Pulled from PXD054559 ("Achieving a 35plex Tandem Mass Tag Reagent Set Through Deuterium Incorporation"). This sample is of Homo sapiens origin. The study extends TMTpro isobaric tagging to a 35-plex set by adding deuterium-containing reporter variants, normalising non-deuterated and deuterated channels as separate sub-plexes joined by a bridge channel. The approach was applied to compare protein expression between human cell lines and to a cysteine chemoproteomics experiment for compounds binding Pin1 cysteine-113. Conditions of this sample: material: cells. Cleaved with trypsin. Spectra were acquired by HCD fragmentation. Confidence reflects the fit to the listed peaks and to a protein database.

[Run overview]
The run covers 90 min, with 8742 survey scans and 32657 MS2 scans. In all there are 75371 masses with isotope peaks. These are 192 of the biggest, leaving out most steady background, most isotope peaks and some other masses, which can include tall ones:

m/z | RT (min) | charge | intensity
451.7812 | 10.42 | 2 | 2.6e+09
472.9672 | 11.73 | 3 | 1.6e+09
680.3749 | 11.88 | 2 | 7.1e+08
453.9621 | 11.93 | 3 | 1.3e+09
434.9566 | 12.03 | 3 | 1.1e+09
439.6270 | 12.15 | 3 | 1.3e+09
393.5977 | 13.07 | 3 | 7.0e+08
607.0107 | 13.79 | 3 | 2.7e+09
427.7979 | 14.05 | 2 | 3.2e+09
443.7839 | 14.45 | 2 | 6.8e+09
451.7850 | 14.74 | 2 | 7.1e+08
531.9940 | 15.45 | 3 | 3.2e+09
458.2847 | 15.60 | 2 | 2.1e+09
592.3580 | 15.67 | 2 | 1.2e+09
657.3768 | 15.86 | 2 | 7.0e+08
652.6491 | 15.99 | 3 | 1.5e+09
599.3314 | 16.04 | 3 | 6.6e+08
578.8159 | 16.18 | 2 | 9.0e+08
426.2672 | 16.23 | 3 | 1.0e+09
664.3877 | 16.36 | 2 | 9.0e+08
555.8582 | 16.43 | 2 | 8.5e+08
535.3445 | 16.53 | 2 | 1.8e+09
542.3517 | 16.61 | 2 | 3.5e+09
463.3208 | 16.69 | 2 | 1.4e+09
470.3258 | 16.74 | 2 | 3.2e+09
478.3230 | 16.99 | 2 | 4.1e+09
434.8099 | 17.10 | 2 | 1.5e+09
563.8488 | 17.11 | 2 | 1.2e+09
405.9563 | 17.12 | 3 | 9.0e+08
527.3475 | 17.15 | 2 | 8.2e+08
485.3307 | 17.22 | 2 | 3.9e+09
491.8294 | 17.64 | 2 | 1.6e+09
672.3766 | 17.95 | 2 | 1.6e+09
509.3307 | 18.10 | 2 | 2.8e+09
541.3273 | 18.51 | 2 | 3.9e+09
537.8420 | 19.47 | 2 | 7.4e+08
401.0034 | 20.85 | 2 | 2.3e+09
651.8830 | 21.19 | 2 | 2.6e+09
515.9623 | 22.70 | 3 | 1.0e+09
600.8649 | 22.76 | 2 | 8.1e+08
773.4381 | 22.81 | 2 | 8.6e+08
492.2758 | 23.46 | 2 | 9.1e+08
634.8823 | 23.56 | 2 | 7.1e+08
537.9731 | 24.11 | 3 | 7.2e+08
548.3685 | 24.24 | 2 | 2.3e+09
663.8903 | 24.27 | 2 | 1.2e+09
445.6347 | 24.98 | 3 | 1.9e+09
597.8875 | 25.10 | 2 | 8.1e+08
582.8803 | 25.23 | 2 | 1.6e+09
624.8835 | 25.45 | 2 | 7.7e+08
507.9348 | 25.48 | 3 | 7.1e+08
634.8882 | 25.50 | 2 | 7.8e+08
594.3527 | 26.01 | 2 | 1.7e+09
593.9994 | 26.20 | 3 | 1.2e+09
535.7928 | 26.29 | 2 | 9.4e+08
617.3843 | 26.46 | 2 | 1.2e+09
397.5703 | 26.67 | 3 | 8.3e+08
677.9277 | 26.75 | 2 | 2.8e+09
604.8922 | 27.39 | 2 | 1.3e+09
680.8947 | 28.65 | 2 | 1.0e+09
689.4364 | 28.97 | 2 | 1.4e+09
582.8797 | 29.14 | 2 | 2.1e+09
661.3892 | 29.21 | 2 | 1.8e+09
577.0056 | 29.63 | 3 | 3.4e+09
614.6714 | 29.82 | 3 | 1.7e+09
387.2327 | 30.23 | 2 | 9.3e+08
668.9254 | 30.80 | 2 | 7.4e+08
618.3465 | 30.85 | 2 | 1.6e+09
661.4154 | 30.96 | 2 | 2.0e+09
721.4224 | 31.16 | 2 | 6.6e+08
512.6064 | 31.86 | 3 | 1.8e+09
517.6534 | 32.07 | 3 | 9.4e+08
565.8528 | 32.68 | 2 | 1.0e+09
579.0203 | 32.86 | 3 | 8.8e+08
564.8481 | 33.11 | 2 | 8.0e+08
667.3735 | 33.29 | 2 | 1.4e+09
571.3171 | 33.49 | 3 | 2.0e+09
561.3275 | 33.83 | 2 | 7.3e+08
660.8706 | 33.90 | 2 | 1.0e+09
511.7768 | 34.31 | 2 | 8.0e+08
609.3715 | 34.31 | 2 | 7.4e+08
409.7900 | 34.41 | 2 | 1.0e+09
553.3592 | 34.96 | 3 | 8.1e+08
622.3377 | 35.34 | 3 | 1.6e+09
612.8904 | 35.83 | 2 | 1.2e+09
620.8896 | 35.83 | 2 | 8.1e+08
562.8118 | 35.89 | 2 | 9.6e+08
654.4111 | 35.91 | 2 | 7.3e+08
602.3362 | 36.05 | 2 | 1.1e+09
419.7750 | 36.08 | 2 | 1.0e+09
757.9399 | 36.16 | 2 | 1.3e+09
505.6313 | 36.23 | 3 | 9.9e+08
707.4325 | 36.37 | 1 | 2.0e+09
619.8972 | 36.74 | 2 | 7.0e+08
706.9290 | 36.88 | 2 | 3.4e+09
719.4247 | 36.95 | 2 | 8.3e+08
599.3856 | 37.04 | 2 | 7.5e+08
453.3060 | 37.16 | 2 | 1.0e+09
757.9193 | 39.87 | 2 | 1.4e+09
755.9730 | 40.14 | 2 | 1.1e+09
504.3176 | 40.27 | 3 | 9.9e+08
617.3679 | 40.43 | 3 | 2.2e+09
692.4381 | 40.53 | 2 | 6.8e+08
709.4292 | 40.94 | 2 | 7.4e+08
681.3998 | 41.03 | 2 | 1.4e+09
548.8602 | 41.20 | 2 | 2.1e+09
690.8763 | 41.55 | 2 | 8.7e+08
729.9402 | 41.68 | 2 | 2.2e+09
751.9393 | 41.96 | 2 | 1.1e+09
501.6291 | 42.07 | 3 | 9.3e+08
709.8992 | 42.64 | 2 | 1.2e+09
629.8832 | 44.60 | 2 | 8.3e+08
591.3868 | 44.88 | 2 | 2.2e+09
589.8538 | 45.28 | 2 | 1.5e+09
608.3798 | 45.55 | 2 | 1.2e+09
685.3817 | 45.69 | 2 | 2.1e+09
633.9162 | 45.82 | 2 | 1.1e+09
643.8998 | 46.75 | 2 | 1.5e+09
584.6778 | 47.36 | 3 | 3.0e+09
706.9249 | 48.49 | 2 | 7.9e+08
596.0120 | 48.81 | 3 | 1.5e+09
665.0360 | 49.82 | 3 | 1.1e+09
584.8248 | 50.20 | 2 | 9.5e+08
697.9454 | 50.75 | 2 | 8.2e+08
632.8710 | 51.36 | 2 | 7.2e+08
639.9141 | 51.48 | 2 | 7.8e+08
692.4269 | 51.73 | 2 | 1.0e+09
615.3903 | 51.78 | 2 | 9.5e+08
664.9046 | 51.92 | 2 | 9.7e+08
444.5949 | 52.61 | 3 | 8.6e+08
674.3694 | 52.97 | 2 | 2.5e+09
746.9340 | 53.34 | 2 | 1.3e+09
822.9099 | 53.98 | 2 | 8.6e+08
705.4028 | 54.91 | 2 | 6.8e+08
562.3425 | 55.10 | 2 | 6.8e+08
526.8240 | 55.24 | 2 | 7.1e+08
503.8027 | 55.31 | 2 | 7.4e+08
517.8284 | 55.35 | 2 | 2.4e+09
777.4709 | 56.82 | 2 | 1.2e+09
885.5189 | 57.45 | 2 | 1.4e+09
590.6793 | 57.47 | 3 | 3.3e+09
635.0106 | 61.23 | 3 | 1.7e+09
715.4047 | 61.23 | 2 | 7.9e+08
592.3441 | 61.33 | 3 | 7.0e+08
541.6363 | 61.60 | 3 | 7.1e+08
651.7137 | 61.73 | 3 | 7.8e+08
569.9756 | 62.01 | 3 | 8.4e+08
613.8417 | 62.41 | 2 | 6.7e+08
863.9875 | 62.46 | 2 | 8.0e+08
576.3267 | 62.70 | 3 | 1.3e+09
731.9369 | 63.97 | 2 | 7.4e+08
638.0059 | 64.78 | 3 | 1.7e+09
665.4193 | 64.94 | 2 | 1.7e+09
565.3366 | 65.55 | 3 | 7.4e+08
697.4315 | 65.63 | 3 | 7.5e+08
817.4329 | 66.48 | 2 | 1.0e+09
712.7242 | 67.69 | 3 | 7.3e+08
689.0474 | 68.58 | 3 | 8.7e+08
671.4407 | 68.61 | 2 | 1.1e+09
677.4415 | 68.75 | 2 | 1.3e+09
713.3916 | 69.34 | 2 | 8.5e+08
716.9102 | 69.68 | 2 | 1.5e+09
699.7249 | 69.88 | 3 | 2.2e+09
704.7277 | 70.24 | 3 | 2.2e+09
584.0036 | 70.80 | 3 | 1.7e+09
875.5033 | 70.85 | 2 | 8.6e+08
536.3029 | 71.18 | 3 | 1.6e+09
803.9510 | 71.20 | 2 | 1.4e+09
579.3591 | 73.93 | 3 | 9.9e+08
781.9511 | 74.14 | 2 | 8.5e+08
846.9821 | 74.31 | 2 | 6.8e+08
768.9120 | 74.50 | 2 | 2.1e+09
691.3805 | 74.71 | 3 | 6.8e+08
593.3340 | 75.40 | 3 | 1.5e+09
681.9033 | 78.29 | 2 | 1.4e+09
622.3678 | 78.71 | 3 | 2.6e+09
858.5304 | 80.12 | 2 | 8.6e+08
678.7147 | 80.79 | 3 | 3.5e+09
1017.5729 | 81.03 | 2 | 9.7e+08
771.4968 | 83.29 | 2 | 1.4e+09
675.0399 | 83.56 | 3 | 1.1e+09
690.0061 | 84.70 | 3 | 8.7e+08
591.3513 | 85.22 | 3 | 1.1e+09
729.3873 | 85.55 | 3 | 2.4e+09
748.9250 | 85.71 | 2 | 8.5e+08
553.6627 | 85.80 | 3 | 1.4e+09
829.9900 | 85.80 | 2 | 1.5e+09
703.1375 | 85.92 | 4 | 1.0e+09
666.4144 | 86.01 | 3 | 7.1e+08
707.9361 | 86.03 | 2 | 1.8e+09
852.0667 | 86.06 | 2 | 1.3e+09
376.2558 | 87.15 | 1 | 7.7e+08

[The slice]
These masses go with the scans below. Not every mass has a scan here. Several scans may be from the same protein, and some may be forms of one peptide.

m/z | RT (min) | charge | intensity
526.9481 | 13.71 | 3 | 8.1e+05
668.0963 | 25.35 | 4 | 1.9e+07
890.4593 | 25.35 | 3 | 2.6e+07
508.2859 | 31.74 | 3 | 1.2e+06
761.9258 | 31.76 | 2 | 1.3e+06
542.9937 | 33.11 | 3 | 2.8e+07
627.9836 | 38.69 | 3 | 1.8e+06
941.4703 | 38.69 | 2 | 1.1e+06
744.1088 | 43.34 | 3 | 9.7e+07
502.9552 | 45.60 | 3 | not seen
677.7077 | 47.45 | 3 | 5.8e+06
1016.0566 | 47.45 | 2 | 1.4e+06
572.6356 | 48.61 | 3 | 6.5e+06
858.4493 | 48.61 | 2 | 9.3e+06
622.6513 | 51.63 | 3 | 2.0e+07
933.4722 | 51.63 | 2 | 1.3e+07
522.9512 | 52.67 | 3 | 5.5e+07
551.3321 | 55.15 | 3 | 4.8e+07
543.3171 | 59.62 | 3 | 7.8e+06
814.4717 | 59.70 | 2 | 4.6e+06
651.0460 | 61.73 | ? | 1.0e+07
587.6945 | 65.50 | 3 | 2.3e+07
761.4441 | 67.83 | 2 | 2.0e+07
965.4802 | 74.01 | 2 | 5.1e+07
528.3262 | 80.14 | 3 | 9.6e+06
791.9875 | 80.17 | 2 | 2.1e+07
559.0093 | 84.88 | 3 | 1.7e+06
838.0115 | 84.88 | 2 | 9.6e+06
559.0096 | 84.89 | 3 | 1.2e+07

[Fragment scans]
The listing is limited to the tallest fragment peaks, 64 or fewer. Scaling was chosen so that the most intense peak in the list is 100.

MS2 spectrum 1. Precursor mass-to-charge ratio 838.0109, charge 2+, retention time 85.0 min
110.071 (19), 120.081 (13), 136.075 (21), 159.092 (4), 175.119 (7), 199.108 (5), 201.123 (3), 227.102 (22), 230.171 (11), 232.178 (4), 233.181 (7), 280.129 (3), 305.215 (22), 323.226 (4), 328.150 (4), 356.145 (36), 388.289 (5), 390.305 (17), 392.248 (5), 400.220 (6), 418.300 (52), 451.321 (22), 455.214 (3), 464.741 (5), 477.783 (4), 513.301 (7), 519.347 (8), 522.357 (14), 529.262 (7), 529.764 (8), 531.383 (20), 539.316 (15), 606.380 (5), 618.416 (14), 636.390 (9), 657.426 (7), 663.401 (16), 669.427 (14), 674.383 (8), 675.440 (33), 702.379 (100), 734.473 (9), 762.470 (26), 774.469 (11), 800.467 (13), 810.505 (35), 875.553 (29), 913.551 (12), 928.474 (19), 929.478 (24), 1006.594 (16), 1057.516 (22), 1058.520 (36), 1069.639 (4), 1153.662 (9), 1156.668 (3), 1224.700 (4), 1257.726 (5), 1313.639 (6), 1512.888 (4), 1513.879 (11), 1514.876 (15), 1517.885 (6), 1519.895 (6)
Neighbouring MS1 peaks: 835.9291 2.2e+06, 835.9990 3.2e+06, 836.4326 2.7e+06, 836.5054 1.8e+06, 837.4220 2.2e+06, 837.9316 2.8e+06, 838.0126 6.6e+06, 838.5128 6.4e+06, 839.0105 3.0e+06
Peak annotations: 451.321 y1, 522.357 y2, 669.427 y3, 800.467 y4, 913.551 y5, 1069.639 y7, 1156.668 y8, 1257.726 y9, 418.300 b1, 519.347 b2, 606.380 b3, 663.401 b4, 762.470 b5, 875.553 b6, 1006.594 b7, 1153.662 b8, 1224.700 b9, 390.305 a1, 734.473 a5, 120.081 imm F, 305.215 cleaved tag
Suggested sequence: (tmtpro)-LTSGVLMFAK(tmtpro)
Assignment confidence: secure, 99%
Could also be: none
Protein: Pseudouridylate synthase RPUSD2 (RPUSD2, Q8IZ73)

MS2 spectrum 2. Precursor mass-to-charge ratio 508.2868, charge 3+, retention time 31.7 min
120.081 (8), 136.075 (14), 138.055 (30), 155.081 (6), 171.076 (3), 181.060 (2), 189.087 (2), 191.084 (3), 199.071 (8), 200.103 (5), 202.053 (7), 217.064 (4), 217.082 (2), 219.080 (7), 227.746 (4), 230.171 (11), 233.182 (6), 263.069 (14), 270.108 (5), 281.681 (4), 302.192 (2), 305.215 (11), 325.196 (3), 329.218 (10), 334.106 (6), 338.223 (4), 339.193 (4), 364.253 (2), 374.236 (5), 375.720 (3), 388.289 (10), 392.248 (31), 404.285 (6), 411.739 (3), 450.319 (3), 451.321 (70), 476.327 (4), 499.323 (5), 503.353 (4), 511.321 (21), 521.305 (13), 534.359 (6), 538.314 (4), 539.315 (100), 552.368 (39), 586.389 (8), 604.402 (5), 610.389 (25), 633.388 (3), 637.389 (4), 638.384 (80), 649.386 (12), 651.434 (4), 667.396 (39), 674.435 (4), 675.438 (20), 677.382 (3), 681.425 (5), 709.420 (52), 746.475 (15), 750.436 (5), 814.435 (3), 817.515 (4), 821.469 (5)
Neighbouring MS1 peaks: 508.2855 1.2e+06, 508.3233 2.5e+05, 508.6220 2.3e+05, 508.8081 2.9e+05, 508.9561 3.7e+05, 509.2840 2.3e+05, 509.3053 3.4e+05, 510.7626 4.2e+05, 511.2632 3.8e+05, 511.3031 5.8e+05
Peak annotations: 451.321 y1, 552.368 y2, 667.396 y3, 814.435 y4, 392.248 b1, 539.315 b2, 638.384 b3, 709.420 b4, 534.359 y2-H2O, 649.386 y3-H2O, 325.196 y3-H2O(2+), 750.436 y4-CH4SO, 821.469 y5-CH4SO, 521.305 b2-H2O, 364.253 a1, 511.321 a2, 610.389 a3, 681.425 a4, 189.087 int. DT-CO, 191.084 int. AM(ox)-CO, 199.071 int. DT-H2O, 217.082 int. DT, 219.080 int. AM(ox), 263.069 int. M(ox)D, 334.106 int. AM(ox)D, 120.081 imm F, 305.215 cleaved tag
Suggested sequence: (tmtpro)-SFVAM(ox)DTK(tmtpro)
Assignment confidence: secure, 99%
Could also be: none
Protein: von Willebrand factor A domain-containing protein 8 (VWA8, A3KMH1)

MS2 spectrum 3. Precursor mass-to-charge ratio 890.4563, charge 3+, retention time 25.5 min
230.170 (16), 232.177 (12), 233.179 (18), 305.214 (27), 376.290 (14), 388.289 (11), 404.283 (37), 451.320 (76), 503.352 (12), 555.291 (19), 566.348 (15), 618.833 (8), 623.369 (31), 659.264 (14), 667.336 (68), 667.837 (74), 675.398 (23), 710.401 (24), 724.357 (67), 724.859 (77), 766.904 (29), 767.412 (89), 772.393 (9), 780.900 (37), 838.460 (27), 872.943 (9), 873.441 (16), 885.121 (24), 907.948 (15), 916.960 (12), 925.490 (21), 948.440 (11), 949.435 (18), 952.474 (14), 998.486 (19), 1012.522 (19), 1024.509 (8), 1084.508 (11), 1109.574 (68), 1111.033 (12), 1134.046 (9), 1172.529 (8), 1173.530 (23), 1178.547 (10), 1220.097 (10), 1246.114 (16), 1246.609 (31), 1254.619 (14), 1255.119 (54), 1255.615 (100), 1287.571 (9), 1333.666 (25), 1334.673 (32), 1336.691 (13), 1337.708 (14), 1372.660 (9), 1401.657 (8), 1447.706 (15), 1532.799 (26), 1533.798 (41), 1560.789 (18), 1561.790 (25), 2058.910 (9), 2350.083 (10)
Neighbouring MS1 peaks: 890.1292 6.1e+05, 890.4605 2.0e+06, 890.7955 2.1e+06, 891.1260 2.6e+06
Peak annotations: 451.320 y1, 566.348 y2, 623.369 y3, 710.401 y4, 767.412 y5, 838.460 y6, 925.490 y7, 1012.522 y8, 1109.574 y9, 555.291 y9(2+), 1336.691 y11, 404.283 b1, 503.352 b2, 675.398 b4, 1333.666 b10, 667.336 b10(2+), 1447.706 b11, 724.357 b11(2+), 1560.789 b12, 780.900 b12(2+), 872.943 b14(2+), 772.393 b12-NH3(2+), 907.948 b15-NH3(2+), 376.290 a1, 1532.799 a12, 305.214 cleaved tag, 667.837 b10(2+) iso1, 724.859 b11(2+) iso1, 873.441 b14(2+) iso1, 1334.673 b10 iso1, 1533.798 a12 iso1, 1561.790 b12 iso1
Suggested sequence: (tmtpro)-VVGDRENGSDNLPSSAGSGDK(tmtpro)
Assignment confidence: secure, 99%
Could also be: none
Protein: Tumor protein D54 (TPD52L2, O43399)

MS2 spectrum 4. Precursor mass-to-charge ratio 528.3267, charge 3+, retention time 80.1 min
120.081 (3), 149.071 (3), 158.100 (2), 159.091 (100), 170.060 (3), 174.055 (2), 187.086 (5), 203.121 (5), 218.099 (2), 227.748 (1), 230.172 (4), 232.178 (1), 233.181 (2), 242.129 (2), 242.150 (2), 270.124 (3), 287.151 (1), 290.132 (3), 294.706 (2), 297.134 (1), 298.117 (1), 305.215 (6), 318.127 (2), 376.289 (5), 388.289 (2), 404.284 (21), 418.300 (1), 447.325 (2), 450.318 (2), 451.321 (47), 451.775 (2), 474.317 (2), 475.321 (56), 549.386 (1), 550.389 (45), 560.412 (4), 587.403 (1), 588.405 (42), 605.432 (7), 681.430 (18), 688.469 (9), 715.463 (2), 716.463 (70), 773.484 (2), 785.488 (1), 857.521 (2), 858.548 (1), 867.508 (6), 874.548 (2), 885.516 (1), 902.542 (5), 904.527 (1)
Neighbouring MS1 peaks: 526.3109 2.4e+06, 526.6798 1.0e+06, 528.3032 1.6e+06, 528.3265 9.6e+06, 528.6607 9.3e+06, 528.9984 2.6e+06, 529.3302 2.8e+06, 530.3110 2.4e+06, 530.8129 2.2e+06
Peak annotations: 451.321 y1, 550.389 y2, 681.430 y3, 867.508 y4, 404.284 b1, 475.321 b2, 588.405 b3, 716.463 b4, 902.542 b5, 885.516 b5-NH3, 376.289 a1, 447.325 a2, 560.412 a3, 688.469 a4, 874.548 a5, 242.150 int. LQ, 290.132 int. WM-CO, 318.127 int. WM, 159.091 imm W, 305.215 cleaved tag
Suggested sequence: (tmtpro)-VALQWMVK(tmtpro)
Assignment confidence: secure, 99%
Could also be: none
Protein: Symplekin (SYMPK, Q92797)

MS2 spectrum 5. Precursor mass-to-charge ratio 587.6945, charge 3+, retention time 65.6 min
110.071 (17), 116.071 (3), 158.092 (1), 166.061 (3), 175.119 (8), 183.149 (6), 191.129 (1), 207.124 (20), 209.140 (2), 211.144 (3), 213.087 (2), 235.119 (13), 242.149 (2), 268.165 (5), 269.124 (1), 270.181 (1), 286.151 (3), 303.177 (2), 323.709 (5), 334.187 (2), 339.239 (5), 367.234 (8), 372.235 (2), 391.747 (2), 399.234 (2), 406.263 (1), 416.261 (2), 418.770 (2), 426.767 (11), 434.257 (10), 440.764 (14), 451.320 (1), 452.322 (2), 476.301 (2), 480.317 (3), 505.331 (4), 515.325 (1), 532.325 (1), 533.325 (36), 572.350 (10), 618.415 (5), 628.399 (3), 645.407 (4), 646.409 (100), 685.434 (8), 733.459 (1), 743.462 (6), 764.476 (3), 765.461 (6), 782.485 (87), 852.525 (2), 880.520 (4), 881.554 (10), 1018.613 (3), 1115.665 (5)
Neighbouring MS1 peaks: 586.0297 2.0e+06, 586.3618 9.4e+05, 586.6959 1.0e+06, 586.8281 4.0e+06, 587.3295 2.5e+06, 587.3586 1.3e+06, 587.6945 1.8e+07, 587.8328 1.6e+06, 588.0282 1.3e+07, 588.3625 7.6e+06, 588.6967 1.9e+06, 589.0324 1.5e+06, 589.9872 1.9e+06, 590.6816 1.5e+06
Peak annotations: 175.119 y1, 303.177 y2, 416.261 y3, 515.325 y4, 572.350 y5, 685.434 y6, 782.485 y7, 391.747 y7(2+), 881.554 y8, 1018.613 y9, 1115.665 y10, 434.257 b1, 533.325 b2, 646.409 b3, 743.462 b4, 880.520 b5, 440.764 b5(2+), 158.092 y1-NH3, 286.151 y2-NH3, 399.234 y3-NH3, 765.461 y7-NH3, 628.399 b3-H2O, 406.263 a1, 505.331 a2, 618.415 a3, 852.525 a5, 183.149 int. LP-CO, 207.124 int. PH-CO, 211.144 int. LP, 235.119 int. PH, 242.149 int. IQ, 268.165 int. PLG, 270.181 int. LGV, 334.187 int. PHV, 367.234 int. VPLG, 480.317 int. PLGVI, 110.071 imm H
Suggested sequence: (tmtpro)-EVLPHVPLGVIQR
Assignment confidence: secure, 99%
Could also be: none
Protein: Lipid droplet-regulating VLDL assembly factor AUP1 (AUP1, Q9Y679)

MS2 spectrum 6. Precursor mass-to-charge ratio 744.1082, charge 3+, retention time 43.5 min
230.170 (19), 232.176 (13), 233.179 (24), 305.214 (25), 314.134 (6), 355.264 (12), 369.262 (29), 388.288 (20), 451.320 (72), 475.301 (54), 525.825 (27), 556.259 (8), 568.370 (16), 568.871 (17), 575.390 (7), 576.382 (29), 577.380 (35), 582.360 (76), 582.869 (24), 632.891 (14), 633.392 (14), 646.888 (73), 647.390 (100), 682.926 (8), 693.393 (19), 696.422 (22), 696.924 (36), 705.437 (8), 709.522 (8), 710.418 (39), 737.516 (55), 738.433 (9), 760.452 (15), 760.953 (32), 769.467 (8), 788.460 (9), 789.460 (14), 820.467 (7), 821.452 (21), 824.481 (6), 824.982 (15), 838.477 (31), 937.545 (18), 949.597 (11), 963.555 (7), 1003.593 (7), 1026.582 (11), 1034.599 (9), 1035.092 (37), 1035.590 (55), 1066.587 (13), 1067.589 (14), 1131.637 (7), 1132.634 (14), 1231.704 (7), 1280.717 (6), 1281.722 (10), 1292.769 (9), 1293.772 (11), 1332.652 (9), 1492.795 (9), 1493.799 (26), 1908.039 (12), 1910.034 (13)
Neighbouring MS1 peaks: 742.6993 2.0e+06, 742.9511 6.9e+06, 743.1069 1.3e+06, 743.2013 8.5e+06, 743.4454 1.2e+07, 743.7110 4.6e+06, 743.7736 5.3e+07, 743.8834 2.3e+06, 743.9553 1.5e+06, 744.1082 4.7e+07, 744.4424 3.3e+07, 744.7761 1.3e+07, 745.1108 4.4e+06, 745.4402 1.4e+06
Peak annotations: 451.320 y1, 582.360 y2, 710.418 y3, 838.477 y4, 937.545 y5, 1066.587 y6, 1280.717 y8, 1492.795 y10, 737.516 b1, 369.262 b1(2+), 949.597 b3, 475.301 b3(2+), 525.825 b4(2+), 1292.769 b6, 646.888 b6(2+), 696.422 b7(2+), 760.452 b8(2+), 824.481 b9(2+), 693.393 y3-NH3, 820.467 y4-H2O, 821.452 y4-NH3, 709.522 a1, 314.134 int. PDT, 556.259 int. PDTIE, 305.214 cleaved tag, 647.390 b6(2+) iso1, 696.924 b7(2+) iso1, 760.953 b8(2+) iso1, 824.982 b9(2+) iso1, 1067.589 y6 iso1, 1281.722 y8 iso1, 1293.772 b6 iso1, 1493.799 y10 iso1
Suggested sequence: (tmtpro)-K(tmtpro)PDTIEVQQMK(tmtpro) isolated at M+1
Assignment confidence: probable, 90%
Could also be: none
Protein: Ezrin (EZR, P15311) (or a close relative)

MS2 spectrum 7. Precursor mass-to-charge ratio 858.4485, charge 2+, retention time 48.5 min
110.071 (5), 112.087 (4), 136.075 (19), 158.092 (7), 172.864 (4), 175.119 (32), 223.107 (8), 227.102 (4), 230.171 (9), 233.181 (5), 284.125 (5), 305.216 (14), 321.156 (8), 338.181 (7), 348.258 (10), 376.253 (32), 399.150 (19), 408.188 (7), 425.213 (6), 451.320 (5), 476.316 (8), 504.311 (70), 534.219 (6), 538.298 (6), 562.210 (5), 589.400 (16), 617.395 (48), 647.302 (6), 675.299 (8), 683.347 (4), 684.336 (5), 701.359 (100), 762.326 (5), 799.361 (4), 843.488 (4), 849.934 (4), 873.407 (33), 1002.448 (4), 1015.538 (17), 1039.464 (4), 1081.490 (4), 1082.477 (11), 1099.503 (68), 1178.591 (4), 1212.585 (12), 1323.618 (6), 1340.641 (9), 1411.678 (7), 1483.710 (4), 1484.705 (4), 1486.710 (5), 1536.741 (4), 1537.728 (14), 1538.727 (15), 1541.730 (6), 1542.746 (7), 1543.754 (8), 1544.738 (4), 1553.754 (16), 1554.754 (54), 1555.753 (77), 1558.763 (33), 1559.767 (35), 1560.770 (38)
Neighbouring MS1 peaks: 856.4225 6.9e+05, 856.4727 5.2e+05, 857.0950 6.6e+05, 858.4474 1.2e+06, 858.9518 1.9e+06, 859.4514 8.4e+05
Peak annotations: 175.119 y1, 338.181 y2, 425.213 y3, 538.298 y4, 701.359 y5, 873.407 y7, 1002.448 y8, 1099.503 y9, 1212.585 y10, 1340.641 y11, 376.253 b1, 504.311 b2, 617.395 b3, 843.488 b5, 1015.538 b7, 1178.591 b8, 158.092 y1-NH3, 321.156 y2-NH3, 408.188 y3-NH3, 683.347 y5-H2O, 684.336 y5-NH3, 799.361 y6-NH3, 1081.490 y9-H2O, 1082.477 y9-NH3, 1323.618 y11-NH3, 348.258 a1, 476.316 a2, 589.400 a3, 849.934 parent-NH3(2+), 227.102 int. PE, 284.125 int. PEG, 399.150 int. PEGD, 562.210 int. PEGDY, 675.299 int. PEGDYL, 112.087 imm R-NH3, 136.075 imm Y, 305.216 cleaved tag
Suggested sequence: (tmtpro)-AQIPEGDYLSYR
Assignment confidence: secure, 99%
Could also be: none
Protein: Erbin (ERBIN, Q96RT1)

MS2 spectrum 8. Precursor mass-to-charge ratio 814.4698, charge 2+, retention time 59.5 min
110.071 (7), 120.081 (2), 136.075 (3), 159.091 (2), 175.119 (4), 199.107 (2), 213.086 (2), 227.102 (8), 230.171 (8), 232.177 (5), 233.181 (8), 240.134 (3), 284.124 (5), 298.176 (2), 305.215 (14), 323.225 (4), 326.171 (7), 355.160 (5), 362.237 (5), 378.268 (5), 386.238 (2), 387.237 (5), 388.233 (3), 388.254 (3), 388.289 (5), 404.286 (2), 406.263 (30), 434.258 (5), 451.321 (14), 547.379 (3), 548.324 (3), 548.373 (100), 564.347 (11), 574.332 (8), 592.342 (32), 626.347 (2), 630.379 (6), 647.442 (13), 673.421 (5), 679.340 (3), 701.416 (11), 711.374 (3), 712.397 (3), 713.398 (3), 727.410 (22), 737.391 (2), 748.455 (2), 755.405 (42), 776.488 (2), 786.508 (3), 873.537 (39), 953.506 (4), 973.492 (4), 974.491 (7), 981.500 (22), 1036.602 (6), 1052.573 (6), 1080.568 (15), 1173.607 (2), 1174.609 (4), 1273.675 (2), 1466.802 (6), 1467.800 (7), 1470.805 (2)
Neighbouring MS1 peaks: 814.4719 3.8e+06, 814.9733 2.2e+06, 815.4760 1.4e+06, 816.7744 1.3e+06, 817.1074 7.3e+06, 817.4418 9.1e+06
Peak annotations: 451.321 y1, 548.373 y2, 647.442 y3, 776.488 y4, 873.537 y5, 1036.602 y6, 406.263 b1, 592.342 b2, 755.405 b3, 981.500 b5, 1080.568 b6, 574.332 b2-H2O, 737.391 b3-H2O, 378.268 a1, 564.347 a2, 727.410 a3, 953.506 a5, 1052.573 a6, 199.107 int. PE-CO, 227.102 int. PE, 326.171 int. PEV, 136.075 imm Y, 159.091 imm W, 305.215 cleaved tag
Suggested sequence: (tmtpro)-TWYPEVPK(tmtpro)
Assignment confidence: secure, 99%
Could also be: none
Protein: C4b-binding protein alpha chain (C4BPA, P04003)

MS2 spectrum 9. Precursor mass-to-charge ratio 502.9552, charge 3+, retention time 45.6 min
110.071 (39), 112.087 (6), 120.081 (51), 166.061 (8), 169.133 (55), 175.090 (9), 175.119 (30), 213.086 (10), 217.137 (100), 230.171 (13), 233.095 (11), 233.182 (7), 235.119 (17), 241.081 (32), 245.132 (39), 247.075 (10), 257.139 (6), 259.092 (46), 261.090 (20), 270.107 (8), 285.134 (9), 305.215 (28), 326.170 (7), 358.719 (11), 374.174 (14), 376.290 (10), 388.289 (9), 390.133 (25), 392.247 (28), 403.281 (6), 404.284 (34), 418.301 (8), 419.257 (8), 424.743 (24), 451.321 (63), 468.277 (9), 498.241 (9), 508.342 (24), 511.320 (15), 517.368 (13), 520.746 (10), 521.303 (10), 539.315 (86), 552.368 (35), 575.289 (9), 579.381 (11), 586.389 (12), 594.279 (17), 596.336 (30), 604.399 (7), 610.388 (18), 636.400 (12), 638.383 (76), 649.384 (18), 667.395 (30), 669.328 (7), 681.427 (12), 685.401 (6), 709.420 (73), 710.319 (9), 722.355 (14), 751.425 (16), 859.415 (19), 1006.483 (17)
Relative to scan 2, this peptide measures about 15.99 Da lighter. Shared peaks include that scan's b1, b2, b3, b4, y1, y2 and y3.
Peak annotations: 451.321 y1, 552.368 y2, 667.395 y3, 392.247 b1, 539.315 b2, 638.383 b3, 709.420 b4, 649.384 y3-H2O, 521.303 b2-H2O, 511.320 a2, 610.388 a3, 681.427 a4, 120.081 imm F, 305.215 cleaved tag
Suggested sequence: (tmtpro)-SFVAMDTK(tmtpro)
Assignment confidence: secure, 99%
Could also be: none
Protein: von Willebrand factor A domain-containing protein 8 (VWA8, A3KMH1)

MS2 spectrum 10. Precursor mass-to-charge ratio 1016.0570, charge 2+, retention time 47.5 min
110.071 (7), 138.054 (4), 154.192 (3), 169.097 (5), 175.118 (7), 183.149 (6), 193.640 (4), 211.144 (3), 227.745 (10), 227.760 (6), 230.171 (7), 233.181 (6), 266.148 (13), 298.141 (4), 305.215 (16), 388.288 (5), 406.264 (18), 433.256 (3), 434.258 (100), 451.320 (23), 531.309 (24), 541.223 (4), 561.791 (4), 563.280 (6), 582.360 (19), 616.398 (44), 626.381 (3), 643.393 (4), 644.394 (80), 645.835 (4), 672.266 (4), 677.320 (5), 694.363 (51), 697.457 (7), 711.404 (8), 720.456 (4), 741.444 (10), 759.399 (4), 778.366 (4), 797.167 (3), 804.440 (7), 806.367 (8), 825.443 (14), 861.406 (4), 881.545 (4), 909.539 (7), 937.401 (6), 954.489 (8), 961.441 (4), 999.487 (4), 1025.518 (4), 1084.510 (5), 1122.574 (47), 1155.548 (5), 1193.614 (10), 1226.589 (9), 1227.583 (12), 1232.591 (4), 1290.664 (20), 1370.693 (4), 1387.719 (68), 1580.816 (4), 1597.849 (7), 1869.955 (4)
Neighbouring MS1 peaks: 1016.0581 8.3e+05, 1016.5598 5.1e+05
Peak annotations: 451.320 y1, 582.360 y2, 711.404 y3, 825.443 y4, 954.489 y5, 1025.518 y6, 1122.574 y7, 561.791 y7(2+), 1193.614 y8, 1290.664 y9, 645.835 y9(2+), 1387.719 y10, 694.363 y10(2+), 1597.849 y12, 434.258 b1, 531.309 b2, 644.394 b3, 741.444 b4, 909.539 b6, 1370.693 y10-NH3, 626.381 b3-H2O, 406.264 a1, 616.398 a3, 881.545 a6, 169.097 int. PA, 183.149 int. PL-CO, 211.144 int. PL, 266.148 int. PPA, 298.141 int. PAE, 541.223 int. PAENE, 563.280 int. PPAPAE, 672.266 int. PAENEM, 305.215 cleaved tag
Suggested sequence: (tmtpro)-EPLPPAPAENEMK(tmtpro)
Assignment confidence: secure, 99%
Could also be: none
Protein: Rho guanine nucleotide exchange factor 10 (ARHGEF10, O15013)

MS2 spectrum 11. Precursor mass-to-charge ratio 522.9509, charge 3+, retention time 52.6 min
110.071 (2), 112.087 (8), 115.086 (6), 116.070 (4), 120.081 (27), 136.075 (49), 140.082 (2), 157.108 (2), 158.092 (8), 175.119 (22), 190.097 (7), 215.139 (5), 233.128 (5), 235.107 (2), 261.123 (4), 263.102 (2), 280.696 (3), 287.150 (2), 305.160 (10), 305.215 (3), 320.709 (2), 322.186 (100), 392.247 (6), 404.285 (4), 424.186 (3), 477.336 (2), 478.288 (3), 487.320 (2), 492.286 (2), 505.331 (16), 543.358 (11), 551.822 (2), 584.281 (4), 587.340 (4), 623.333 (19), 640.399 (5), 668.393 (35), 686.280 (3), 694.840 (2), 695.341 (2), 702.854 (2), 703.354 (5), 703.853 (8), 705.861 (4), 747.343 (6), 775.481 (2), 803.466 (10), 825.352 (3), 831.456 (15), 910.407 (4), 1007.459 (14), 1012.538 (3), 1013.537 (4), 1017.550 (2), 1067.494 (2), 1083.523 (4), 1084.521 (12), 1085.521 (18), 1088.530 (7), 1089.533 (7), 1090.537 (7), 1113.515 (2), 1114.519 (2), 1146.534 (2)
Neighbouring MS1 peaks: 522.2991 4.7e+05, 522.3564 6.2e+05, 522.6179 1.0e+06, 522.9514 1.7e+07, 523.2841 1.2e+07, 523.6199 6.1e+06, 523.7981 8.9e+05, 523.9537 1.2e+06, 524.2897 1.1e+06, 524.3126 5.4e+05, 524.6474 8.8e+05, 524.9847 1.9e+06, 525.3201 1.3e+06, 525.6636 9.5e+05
Peak annotations: 175.119 y1, 322.186 y2, 584.281 y4, 747.343 y5, 910.407 y6, 1007.459 y7, 404.285 b1, 280.696 b2(2+), 492.286 b5(2+), 623.333 b7(2+), 157.108 y1-H2O, 158.092 y1-NH3, 305.160 y2-NH3, 1146.534 y8-NH3, 543.358 b2-NH3, 320.709 b3-NH3(2+), 803.466 b4-NH3, 233.128 int. PY-CO, 235.107 int. FD-CO, 261.123 int. PY, 263.102 int. FD, 424.186 int. PYY, 686.280 int. PYYFD, 112.087 imm R-NH3, 120.081 imm F, 136.075 imm Y, 305.215 cleaved tag
Suggested sequence: (tmtpro)-VRPYYFDFR
Assignment confidence: secure, 99%
Could also be: none
Protein: Pseudouridylate synthase RPUSD2 (RPUSD2, Q8IZ73)

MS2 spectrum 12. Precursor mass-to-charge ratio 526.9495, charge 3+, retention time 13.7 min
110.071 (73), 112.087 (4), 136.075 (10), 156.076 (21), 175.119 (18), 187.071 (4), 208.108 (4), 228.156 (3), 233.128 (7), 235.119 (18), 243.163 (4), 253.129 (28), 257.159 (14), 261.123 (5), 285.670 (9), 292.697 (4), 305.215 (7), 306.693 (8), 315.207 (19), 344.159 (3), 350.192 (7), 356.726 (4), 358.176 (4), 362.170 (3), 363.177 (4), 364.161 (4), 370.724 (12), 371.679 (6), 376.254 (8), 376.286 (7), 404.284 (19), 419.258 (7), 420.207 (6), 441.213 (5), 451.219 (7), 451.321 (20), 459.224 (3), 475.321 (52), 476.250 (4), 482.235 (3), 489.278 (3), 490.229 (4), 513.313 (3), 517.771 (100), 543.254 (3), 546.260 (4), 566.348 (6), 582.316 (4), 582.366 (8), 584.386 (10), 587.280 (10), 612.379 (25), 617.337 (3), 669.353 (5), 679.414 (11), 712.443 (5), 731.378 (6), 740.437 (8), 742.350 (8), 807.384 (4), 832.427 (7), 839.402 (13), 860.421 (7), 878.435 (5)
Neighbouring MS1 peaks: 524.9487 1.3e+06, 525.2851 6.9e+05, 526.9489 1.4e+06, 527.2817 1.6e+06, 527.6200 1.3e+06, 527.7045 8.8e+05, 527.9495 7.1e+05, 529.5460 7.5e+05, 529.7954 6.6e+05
Peak annotations: 156.076 y1, 253.129 y2, 482.235 y4, 742.350 y6, 371.679 y6(2+), 839.402 y7, 420.207 y7(2+), 404.284 b1, 475.321 b2, 612.379 b3, 306.693 b3(2+), 740.437 b4, 370.724 b4(2+), 235.119 y2-H2O, 363.177 y3-H2O, 364.161 y3-NH3, 376.286 a1, 584.386 a3, 712.443 a4, 233.128 int. PY-CO, 261.123 int. PY, 344.159 int. PYT-H2O, 358.176 int. PPY, 362.170 int. PYT, 459.224 int. PPYT, 490.229 int. PYTQ, 587.280 int. PPYTQ, 110.071 imm H, 136.075 imm Y, 305.215 cleaved tag
Suggested sequence: (tmtpro)-VAHQPPYTQPH
Assignment confidence: secure, 99%
Could also be: none
Protein: Erbin (ERBIN, Q96RT1)

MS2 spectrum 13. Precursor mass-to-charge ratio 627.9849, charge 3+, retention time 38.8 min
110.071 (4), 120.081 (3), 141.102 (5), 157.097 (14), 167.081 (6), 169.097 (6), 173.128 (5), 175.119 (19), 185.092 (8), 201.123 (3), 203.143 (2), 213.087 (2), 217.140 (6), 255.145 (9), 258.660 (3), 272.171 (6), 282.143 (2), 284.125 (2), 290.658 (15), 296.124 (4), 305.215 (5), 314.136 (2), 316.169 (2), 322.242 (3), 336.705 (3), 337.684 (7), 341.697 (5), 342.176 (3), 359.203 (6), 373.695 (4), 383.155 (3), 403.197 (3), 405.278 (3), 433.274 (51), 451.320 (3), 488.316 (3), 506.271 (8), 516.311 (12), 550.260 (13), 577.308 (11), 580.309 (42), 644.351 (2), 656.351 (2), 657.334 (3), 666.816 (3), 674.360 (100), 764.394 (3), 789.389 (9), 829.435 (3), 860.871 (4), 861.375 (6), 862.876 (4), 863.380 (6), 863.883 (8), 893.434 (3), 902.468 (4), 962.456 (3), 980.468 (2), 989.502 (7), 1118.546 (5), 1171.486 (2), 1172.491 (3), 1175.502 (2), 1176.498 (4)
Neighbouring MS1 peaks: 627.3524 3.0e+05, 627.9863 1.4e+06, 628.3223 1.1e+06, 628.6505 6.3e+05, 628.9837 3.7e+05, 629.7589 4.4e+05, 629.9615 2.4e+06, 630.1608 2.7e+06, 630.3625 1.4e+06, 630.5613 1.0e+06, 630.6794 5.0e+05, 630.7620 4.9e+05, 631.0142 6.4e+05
Peak annotations: 175.119 y1, 272.171 y2, 359.203 y3, 506.271 y4, 577.308 y5, 674.360 y6, 337.684 y6(2+), 789.389 y7, 902.468 y8, 989.502 y9, 1118.546 y10, 433.274 b1, 580.309 b2, 764.394 b4, 893.434 b5, 980.468 b6, 255.145 y2-NH3, 342.176 y3-NH3, 656.351 y6-H2O, 657.334 y6-NH3, 516.311 b2-CH4SO, 829.435 b5-CH4SO, 962.456 b6-H2O, 405.278 a1, 141.102 int. PA-CO, 157.097 int. PS-CO, 167.081 int. PS-H2O, 169.097 int. PA, 173.128 int. SL-CO, 185.092 int. PS, 201.123 int. SL, 213.087 int. DP, 284.125 int. DPA, 296.124 int. PSE-H2O, 314.136 int. PSE, 403.197 int. PAFS, 120.081 imm F, 305.215 cleaved tag
Suggested sequence: (tmtpro)-QM(ox)PSESLDPAFSPR
Assignment confidence: secure, 99%
Could also be: none
Protein: BRISC complex subunit Abraxas 2 (ABRAXAS2, Q15018)

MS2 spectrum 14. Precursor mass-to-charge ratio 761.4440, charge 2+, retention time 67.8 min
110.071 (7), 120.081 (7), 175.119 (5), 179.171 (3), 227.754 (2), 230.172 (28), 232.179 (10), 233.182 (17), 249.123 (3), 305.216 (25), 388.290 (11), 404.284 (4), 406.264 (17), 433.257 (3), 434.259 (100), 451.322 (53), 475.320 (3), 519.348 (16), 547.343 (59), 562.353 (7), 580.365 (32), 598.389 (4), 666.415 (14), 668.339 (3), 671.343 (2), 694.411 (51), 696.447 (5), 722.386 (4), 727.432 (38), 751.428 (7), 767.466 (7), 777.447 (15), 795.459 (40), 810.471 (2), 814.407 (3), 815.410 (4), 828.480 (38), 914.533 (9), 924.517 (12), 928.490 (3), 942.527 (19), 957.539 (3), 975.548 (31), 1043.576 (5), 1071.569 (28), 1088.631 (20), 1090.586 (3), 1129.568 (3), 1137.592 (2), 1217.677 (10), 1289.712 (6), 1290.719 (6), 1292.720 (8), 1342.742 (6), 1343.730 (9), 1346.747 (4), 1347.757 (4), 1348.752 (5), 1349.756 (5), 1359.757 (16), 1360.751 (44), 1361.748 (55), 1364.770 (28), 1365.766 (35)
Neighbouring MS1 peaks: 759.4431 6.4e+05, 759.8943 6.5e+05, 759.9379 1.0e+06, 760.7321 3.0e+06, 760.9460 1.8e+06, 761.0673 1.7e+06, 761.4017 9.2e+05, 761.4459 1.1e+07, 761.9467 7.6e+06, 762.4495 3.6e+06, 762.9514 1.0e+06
Peak annotations: 451.322 y1, 580.365 y2, 727.432 y3, 828.480 y4, 975.548 y5, 1088.631 y6, 434.259 b1, 547.343 b2, 694.411 b3, 795.459 b4, 942.527 b5, 1071.569 b6, 562.353 y2-H2O, 810.471 y4-H2O, 957.539 y5-H2O, 777.447 b4-H2O, 924.517 b5-H2O, 406.264 a1, 519.348 a2, 666.415 a3, 767.466 a4, 914.533 a5, 1043.576 a6, 249.123 int. FT, 120.081 imm F, 305.216 cleaved tag
Suggested sequence: (tmtpro)-EIFTFEK(tmtpro)
Assignment confidence: secure, 99%
Could also be: none
Protein: Erbin (ERBIN, Q96RT1)

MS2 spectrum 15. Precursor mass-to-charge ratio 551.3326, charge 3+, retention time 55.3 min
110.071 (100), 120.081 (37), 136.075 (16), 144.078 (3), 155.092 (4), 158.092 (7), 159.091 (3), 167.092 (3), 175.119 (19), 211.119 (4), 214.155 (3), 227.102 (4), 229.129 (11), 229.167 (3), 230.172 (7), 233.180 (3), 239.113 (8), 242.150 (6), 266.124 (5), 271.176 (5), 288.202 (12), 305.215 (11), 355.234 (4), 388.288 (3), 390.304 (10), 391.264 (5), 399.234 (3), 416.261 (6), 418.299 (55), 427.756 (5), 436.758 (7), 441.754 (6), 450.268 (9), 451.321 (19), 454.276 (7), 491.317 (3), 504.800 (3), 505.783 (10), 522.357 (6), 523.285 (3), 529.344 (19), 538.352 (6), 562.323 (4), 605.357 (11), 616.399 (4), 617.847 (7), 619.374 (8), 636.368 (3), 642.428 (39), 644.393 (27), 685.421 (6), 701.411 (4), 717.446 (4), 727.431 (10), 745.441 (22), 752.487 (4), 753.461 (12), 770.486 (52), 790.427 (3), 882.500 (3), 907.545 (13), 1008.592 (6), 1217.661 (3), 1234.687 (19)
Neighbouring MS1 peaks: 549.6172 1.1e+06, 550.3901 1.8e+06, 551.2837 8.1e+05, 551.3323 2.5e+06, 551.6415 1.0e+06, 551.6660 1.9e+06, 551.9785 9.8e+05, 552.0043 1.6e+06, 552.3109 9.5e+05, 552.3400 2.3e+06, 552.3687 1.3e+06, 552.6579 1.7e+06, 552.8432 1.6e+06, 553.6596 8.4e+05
Peak annotations: 175.119 y1, 288.202 y2, 416.261 y3, 529.344 y4, 642.428 y5, 770.486 y6, 907.545 y7, 454.276 y7(2+), 1008.592 y8, 504.800 y8(2+), 1234.687 y10, 617.847 y10(2+), 418.299 b1, 644.393 b3, 745.441 b4, 882.500 b5, 441.754 b5(2+), 505.783 b6(2+), 562.323 b7(2+), 158.092 y1-NH3, 271.176 y2-NH3, 399.234 y3-NH3, 753.461 y6-NH3, 1217.661 y10-NH3, 727.431 b4-H2O, 390.304 a1, 616.399 a3, 717.446 a4, 211.119 int. TH-CO, 214.155 int. QL-CO, 227.102 int. PE, 239.113 int. TH, 242.150 int. QL, 266.124 int. HQ, 355.234 int. QLL, 110.071 imm H, 305.215 cleaved tag
Suggested sequence: (tmtpro)-LPETHQLLQLR
Assignment confidence: secure, 99%
Could also be: none
Protein: Heme A synthase COX15 (COX15, Q7KZN9)

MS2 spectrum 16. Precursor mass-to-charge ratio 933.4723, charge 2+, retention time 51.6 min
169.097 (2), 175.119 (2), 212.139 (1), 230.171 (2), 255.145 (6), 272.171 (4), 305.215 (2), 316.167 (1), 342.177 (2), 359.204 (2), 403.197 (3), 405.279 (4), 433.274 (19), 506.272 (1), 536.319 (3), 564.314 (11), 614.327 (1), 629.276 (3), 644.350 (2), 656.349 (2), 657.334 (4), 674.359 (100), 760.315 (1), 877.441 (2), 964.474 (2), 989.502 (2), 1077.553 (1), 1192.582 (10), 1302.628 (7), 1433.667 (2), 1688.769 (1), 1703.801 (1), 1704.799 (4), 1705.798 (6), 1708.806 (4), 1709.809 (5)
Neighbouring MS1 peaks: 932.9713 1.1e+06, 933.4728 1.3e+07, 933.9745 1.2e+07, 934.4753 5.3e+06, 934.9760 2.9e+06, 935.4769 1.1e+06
Relative to scan 13, this peptide measures about 16.00 Da lighter. The peaks in common include scan 13's b1, y1, y2, y3, y4, y6 and y9. Shifted by that mass: scan 13's b2 to 564.314, b5 to 877.441, b6 to 964.474.
Peak annotations: 175.119 y1, 272.171 y2, 359.204 y3, 506.272 y4, 674.359 y6, 989.502 y9, 1302.628 y12, 1433.667 y13, 433.274 b1, 564.314 b2, 877.441 b5, 964.474 b6, 1077.553 b7, 1192.582 b8, 255.145 y2-NH3, 342.177 y3-NH3, 656.349 y6-H2O, 657.334 y6-NH3, 405.279 a1, 536.319 a2, 169.097 int. PA, 316.167 int. PAF, 403.197 int. PAFS, 629.276 int. PSESLD, 305.215 cleaved tag
Suggested sequence: (tmtpro)-QMPSESLDPAFSPR
Assignment confidence: secure, 99%
Could also be: none
Protein: BRISC complex subunit Abraxas 2 (ABRAXAS2, Q15018)

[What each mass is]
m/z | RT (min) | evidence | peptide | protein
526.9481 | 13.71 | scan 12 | (tmtpro)-VAHQPPYTQPH | ERBIN
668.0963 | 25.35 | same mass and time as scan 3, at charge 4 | (tmtpro)-VVGDRENGSDNLPSSAGSGDK(tmtpro) | TPD52L2
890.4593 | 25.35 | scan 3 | (tmtpro)-VVGDRENGSDNLPSSAGSGDK(tmtpro) | TPD52L2
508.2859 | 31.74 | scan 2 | (tmtpro)-SFVAM(ox)DTK(tmtpro) | VWA8
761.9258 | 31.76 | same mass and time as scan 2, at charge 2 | (tmtpro)-SFVAM(ox)DTK(tmtpro) | VWA8
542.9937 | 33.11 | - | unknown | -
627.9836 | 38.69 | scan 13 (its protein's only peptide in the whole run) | (tmtpro)-QM(ox)PSESLDPAFSPR | ABRAXAS2 (rests on one peptide)
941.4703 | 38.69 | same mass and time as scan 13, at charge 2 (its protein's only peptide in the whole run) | (tmtpro)-QM(ox)PSESLDPAFSPR | ABRAXAS2 (rests on one peptide)
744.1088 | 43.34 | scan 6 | (tmtpro)-K(tmtpro)PDTIEVQQMK(tmtpro) isolated at M+1 | EZR (or a close relative)
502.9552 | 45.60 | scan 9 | (tmtpro)-SFVAMDTK(tmtpro) | VWA8
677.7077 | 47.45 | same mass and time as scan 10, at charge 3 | (tmtpro)-EPLPPAPAENEMK(tmtpro) | ARHGEF10
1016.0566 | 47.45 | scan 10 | (tmtpro)-EPLPPAPAENEMK(tmtpro) | ARHGEF10
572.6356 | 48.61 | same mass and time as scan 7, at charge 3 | (tmtpro)-AQIPEGDYLSYR | ERBIN
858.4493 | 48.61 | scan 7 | (tmtpro)-AQIPEGDYLSYR | ERBIN
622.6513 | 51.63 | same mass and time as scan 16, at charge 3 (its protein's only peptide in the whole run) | (tmtpro)-QMPSESLDPAFSPR | ABRAXAS2 (rests on one peptide)
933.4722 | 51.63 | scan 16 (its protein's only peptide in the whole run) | (tmtpro)-QMPSESLDPAFSPR | ABRAXAS2 (rests on one peptide)
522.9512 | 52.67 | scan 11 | (tmtpro)-VRPYYFDFR | RPUSD2
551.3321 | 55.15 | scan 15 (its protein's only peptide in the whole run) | (tmtpro)-LPETHQLLQLR | COX15 (rests on one peptide)
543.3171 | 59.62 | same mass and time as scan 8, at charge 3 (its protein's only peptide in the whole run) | (tmtpro)-TWYPEVPK(tmtpro) | C4BPA (rests on one peptide)
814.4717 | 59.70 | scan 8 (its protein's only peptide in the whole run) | (tmtpro)-TWYPEVPK(tmtpro) | C4BPA (rests on one peptide)
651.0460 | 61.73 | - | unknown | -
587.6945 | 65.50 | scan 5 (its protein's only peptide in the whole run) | (tmtpro)-EVLPHVPLGVIQR | AUP1 (rests on one peptide)
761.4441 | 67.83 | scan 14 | (tmtpro)-EIFTFEK(tmtpro) | ERBIN
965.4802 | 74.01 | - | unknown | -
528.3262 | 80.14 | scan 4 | (tmtpro)-VALQWMVK(tmtpro) | SYMPK
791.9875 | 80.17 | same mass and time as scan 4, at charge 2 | (tmtpro)-VALQWMVK(tmtpro) | SYMPK
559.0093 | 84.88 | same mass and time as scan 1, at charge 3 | (tmtpro)-LTSGVLMFAK(tmtpro) | RPUSD2
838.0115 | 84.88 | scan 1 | (tmtpro)-LTSGVLMFAK(tmtpro) | RPUSD2
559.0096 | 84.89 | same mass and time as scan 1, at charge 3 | (tmtpro)-LTSGVLMFAK(tmtpro) | RPUSD2

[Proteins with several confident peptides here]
- Scans 1 and 11: 2 peptides of Pseudouridylate synthase RPUSD2 (RPUSD2, Q8IZ73). These scans cover residues 142-150 and 276-285 of its 545 residues.
- Scans 7, 12 and 14: 3 peptides of Erbin (ERBIN, Q96RT1). These scans cover residues 40-46, 1097-1108 and 1298-1308 of its 1412 residues.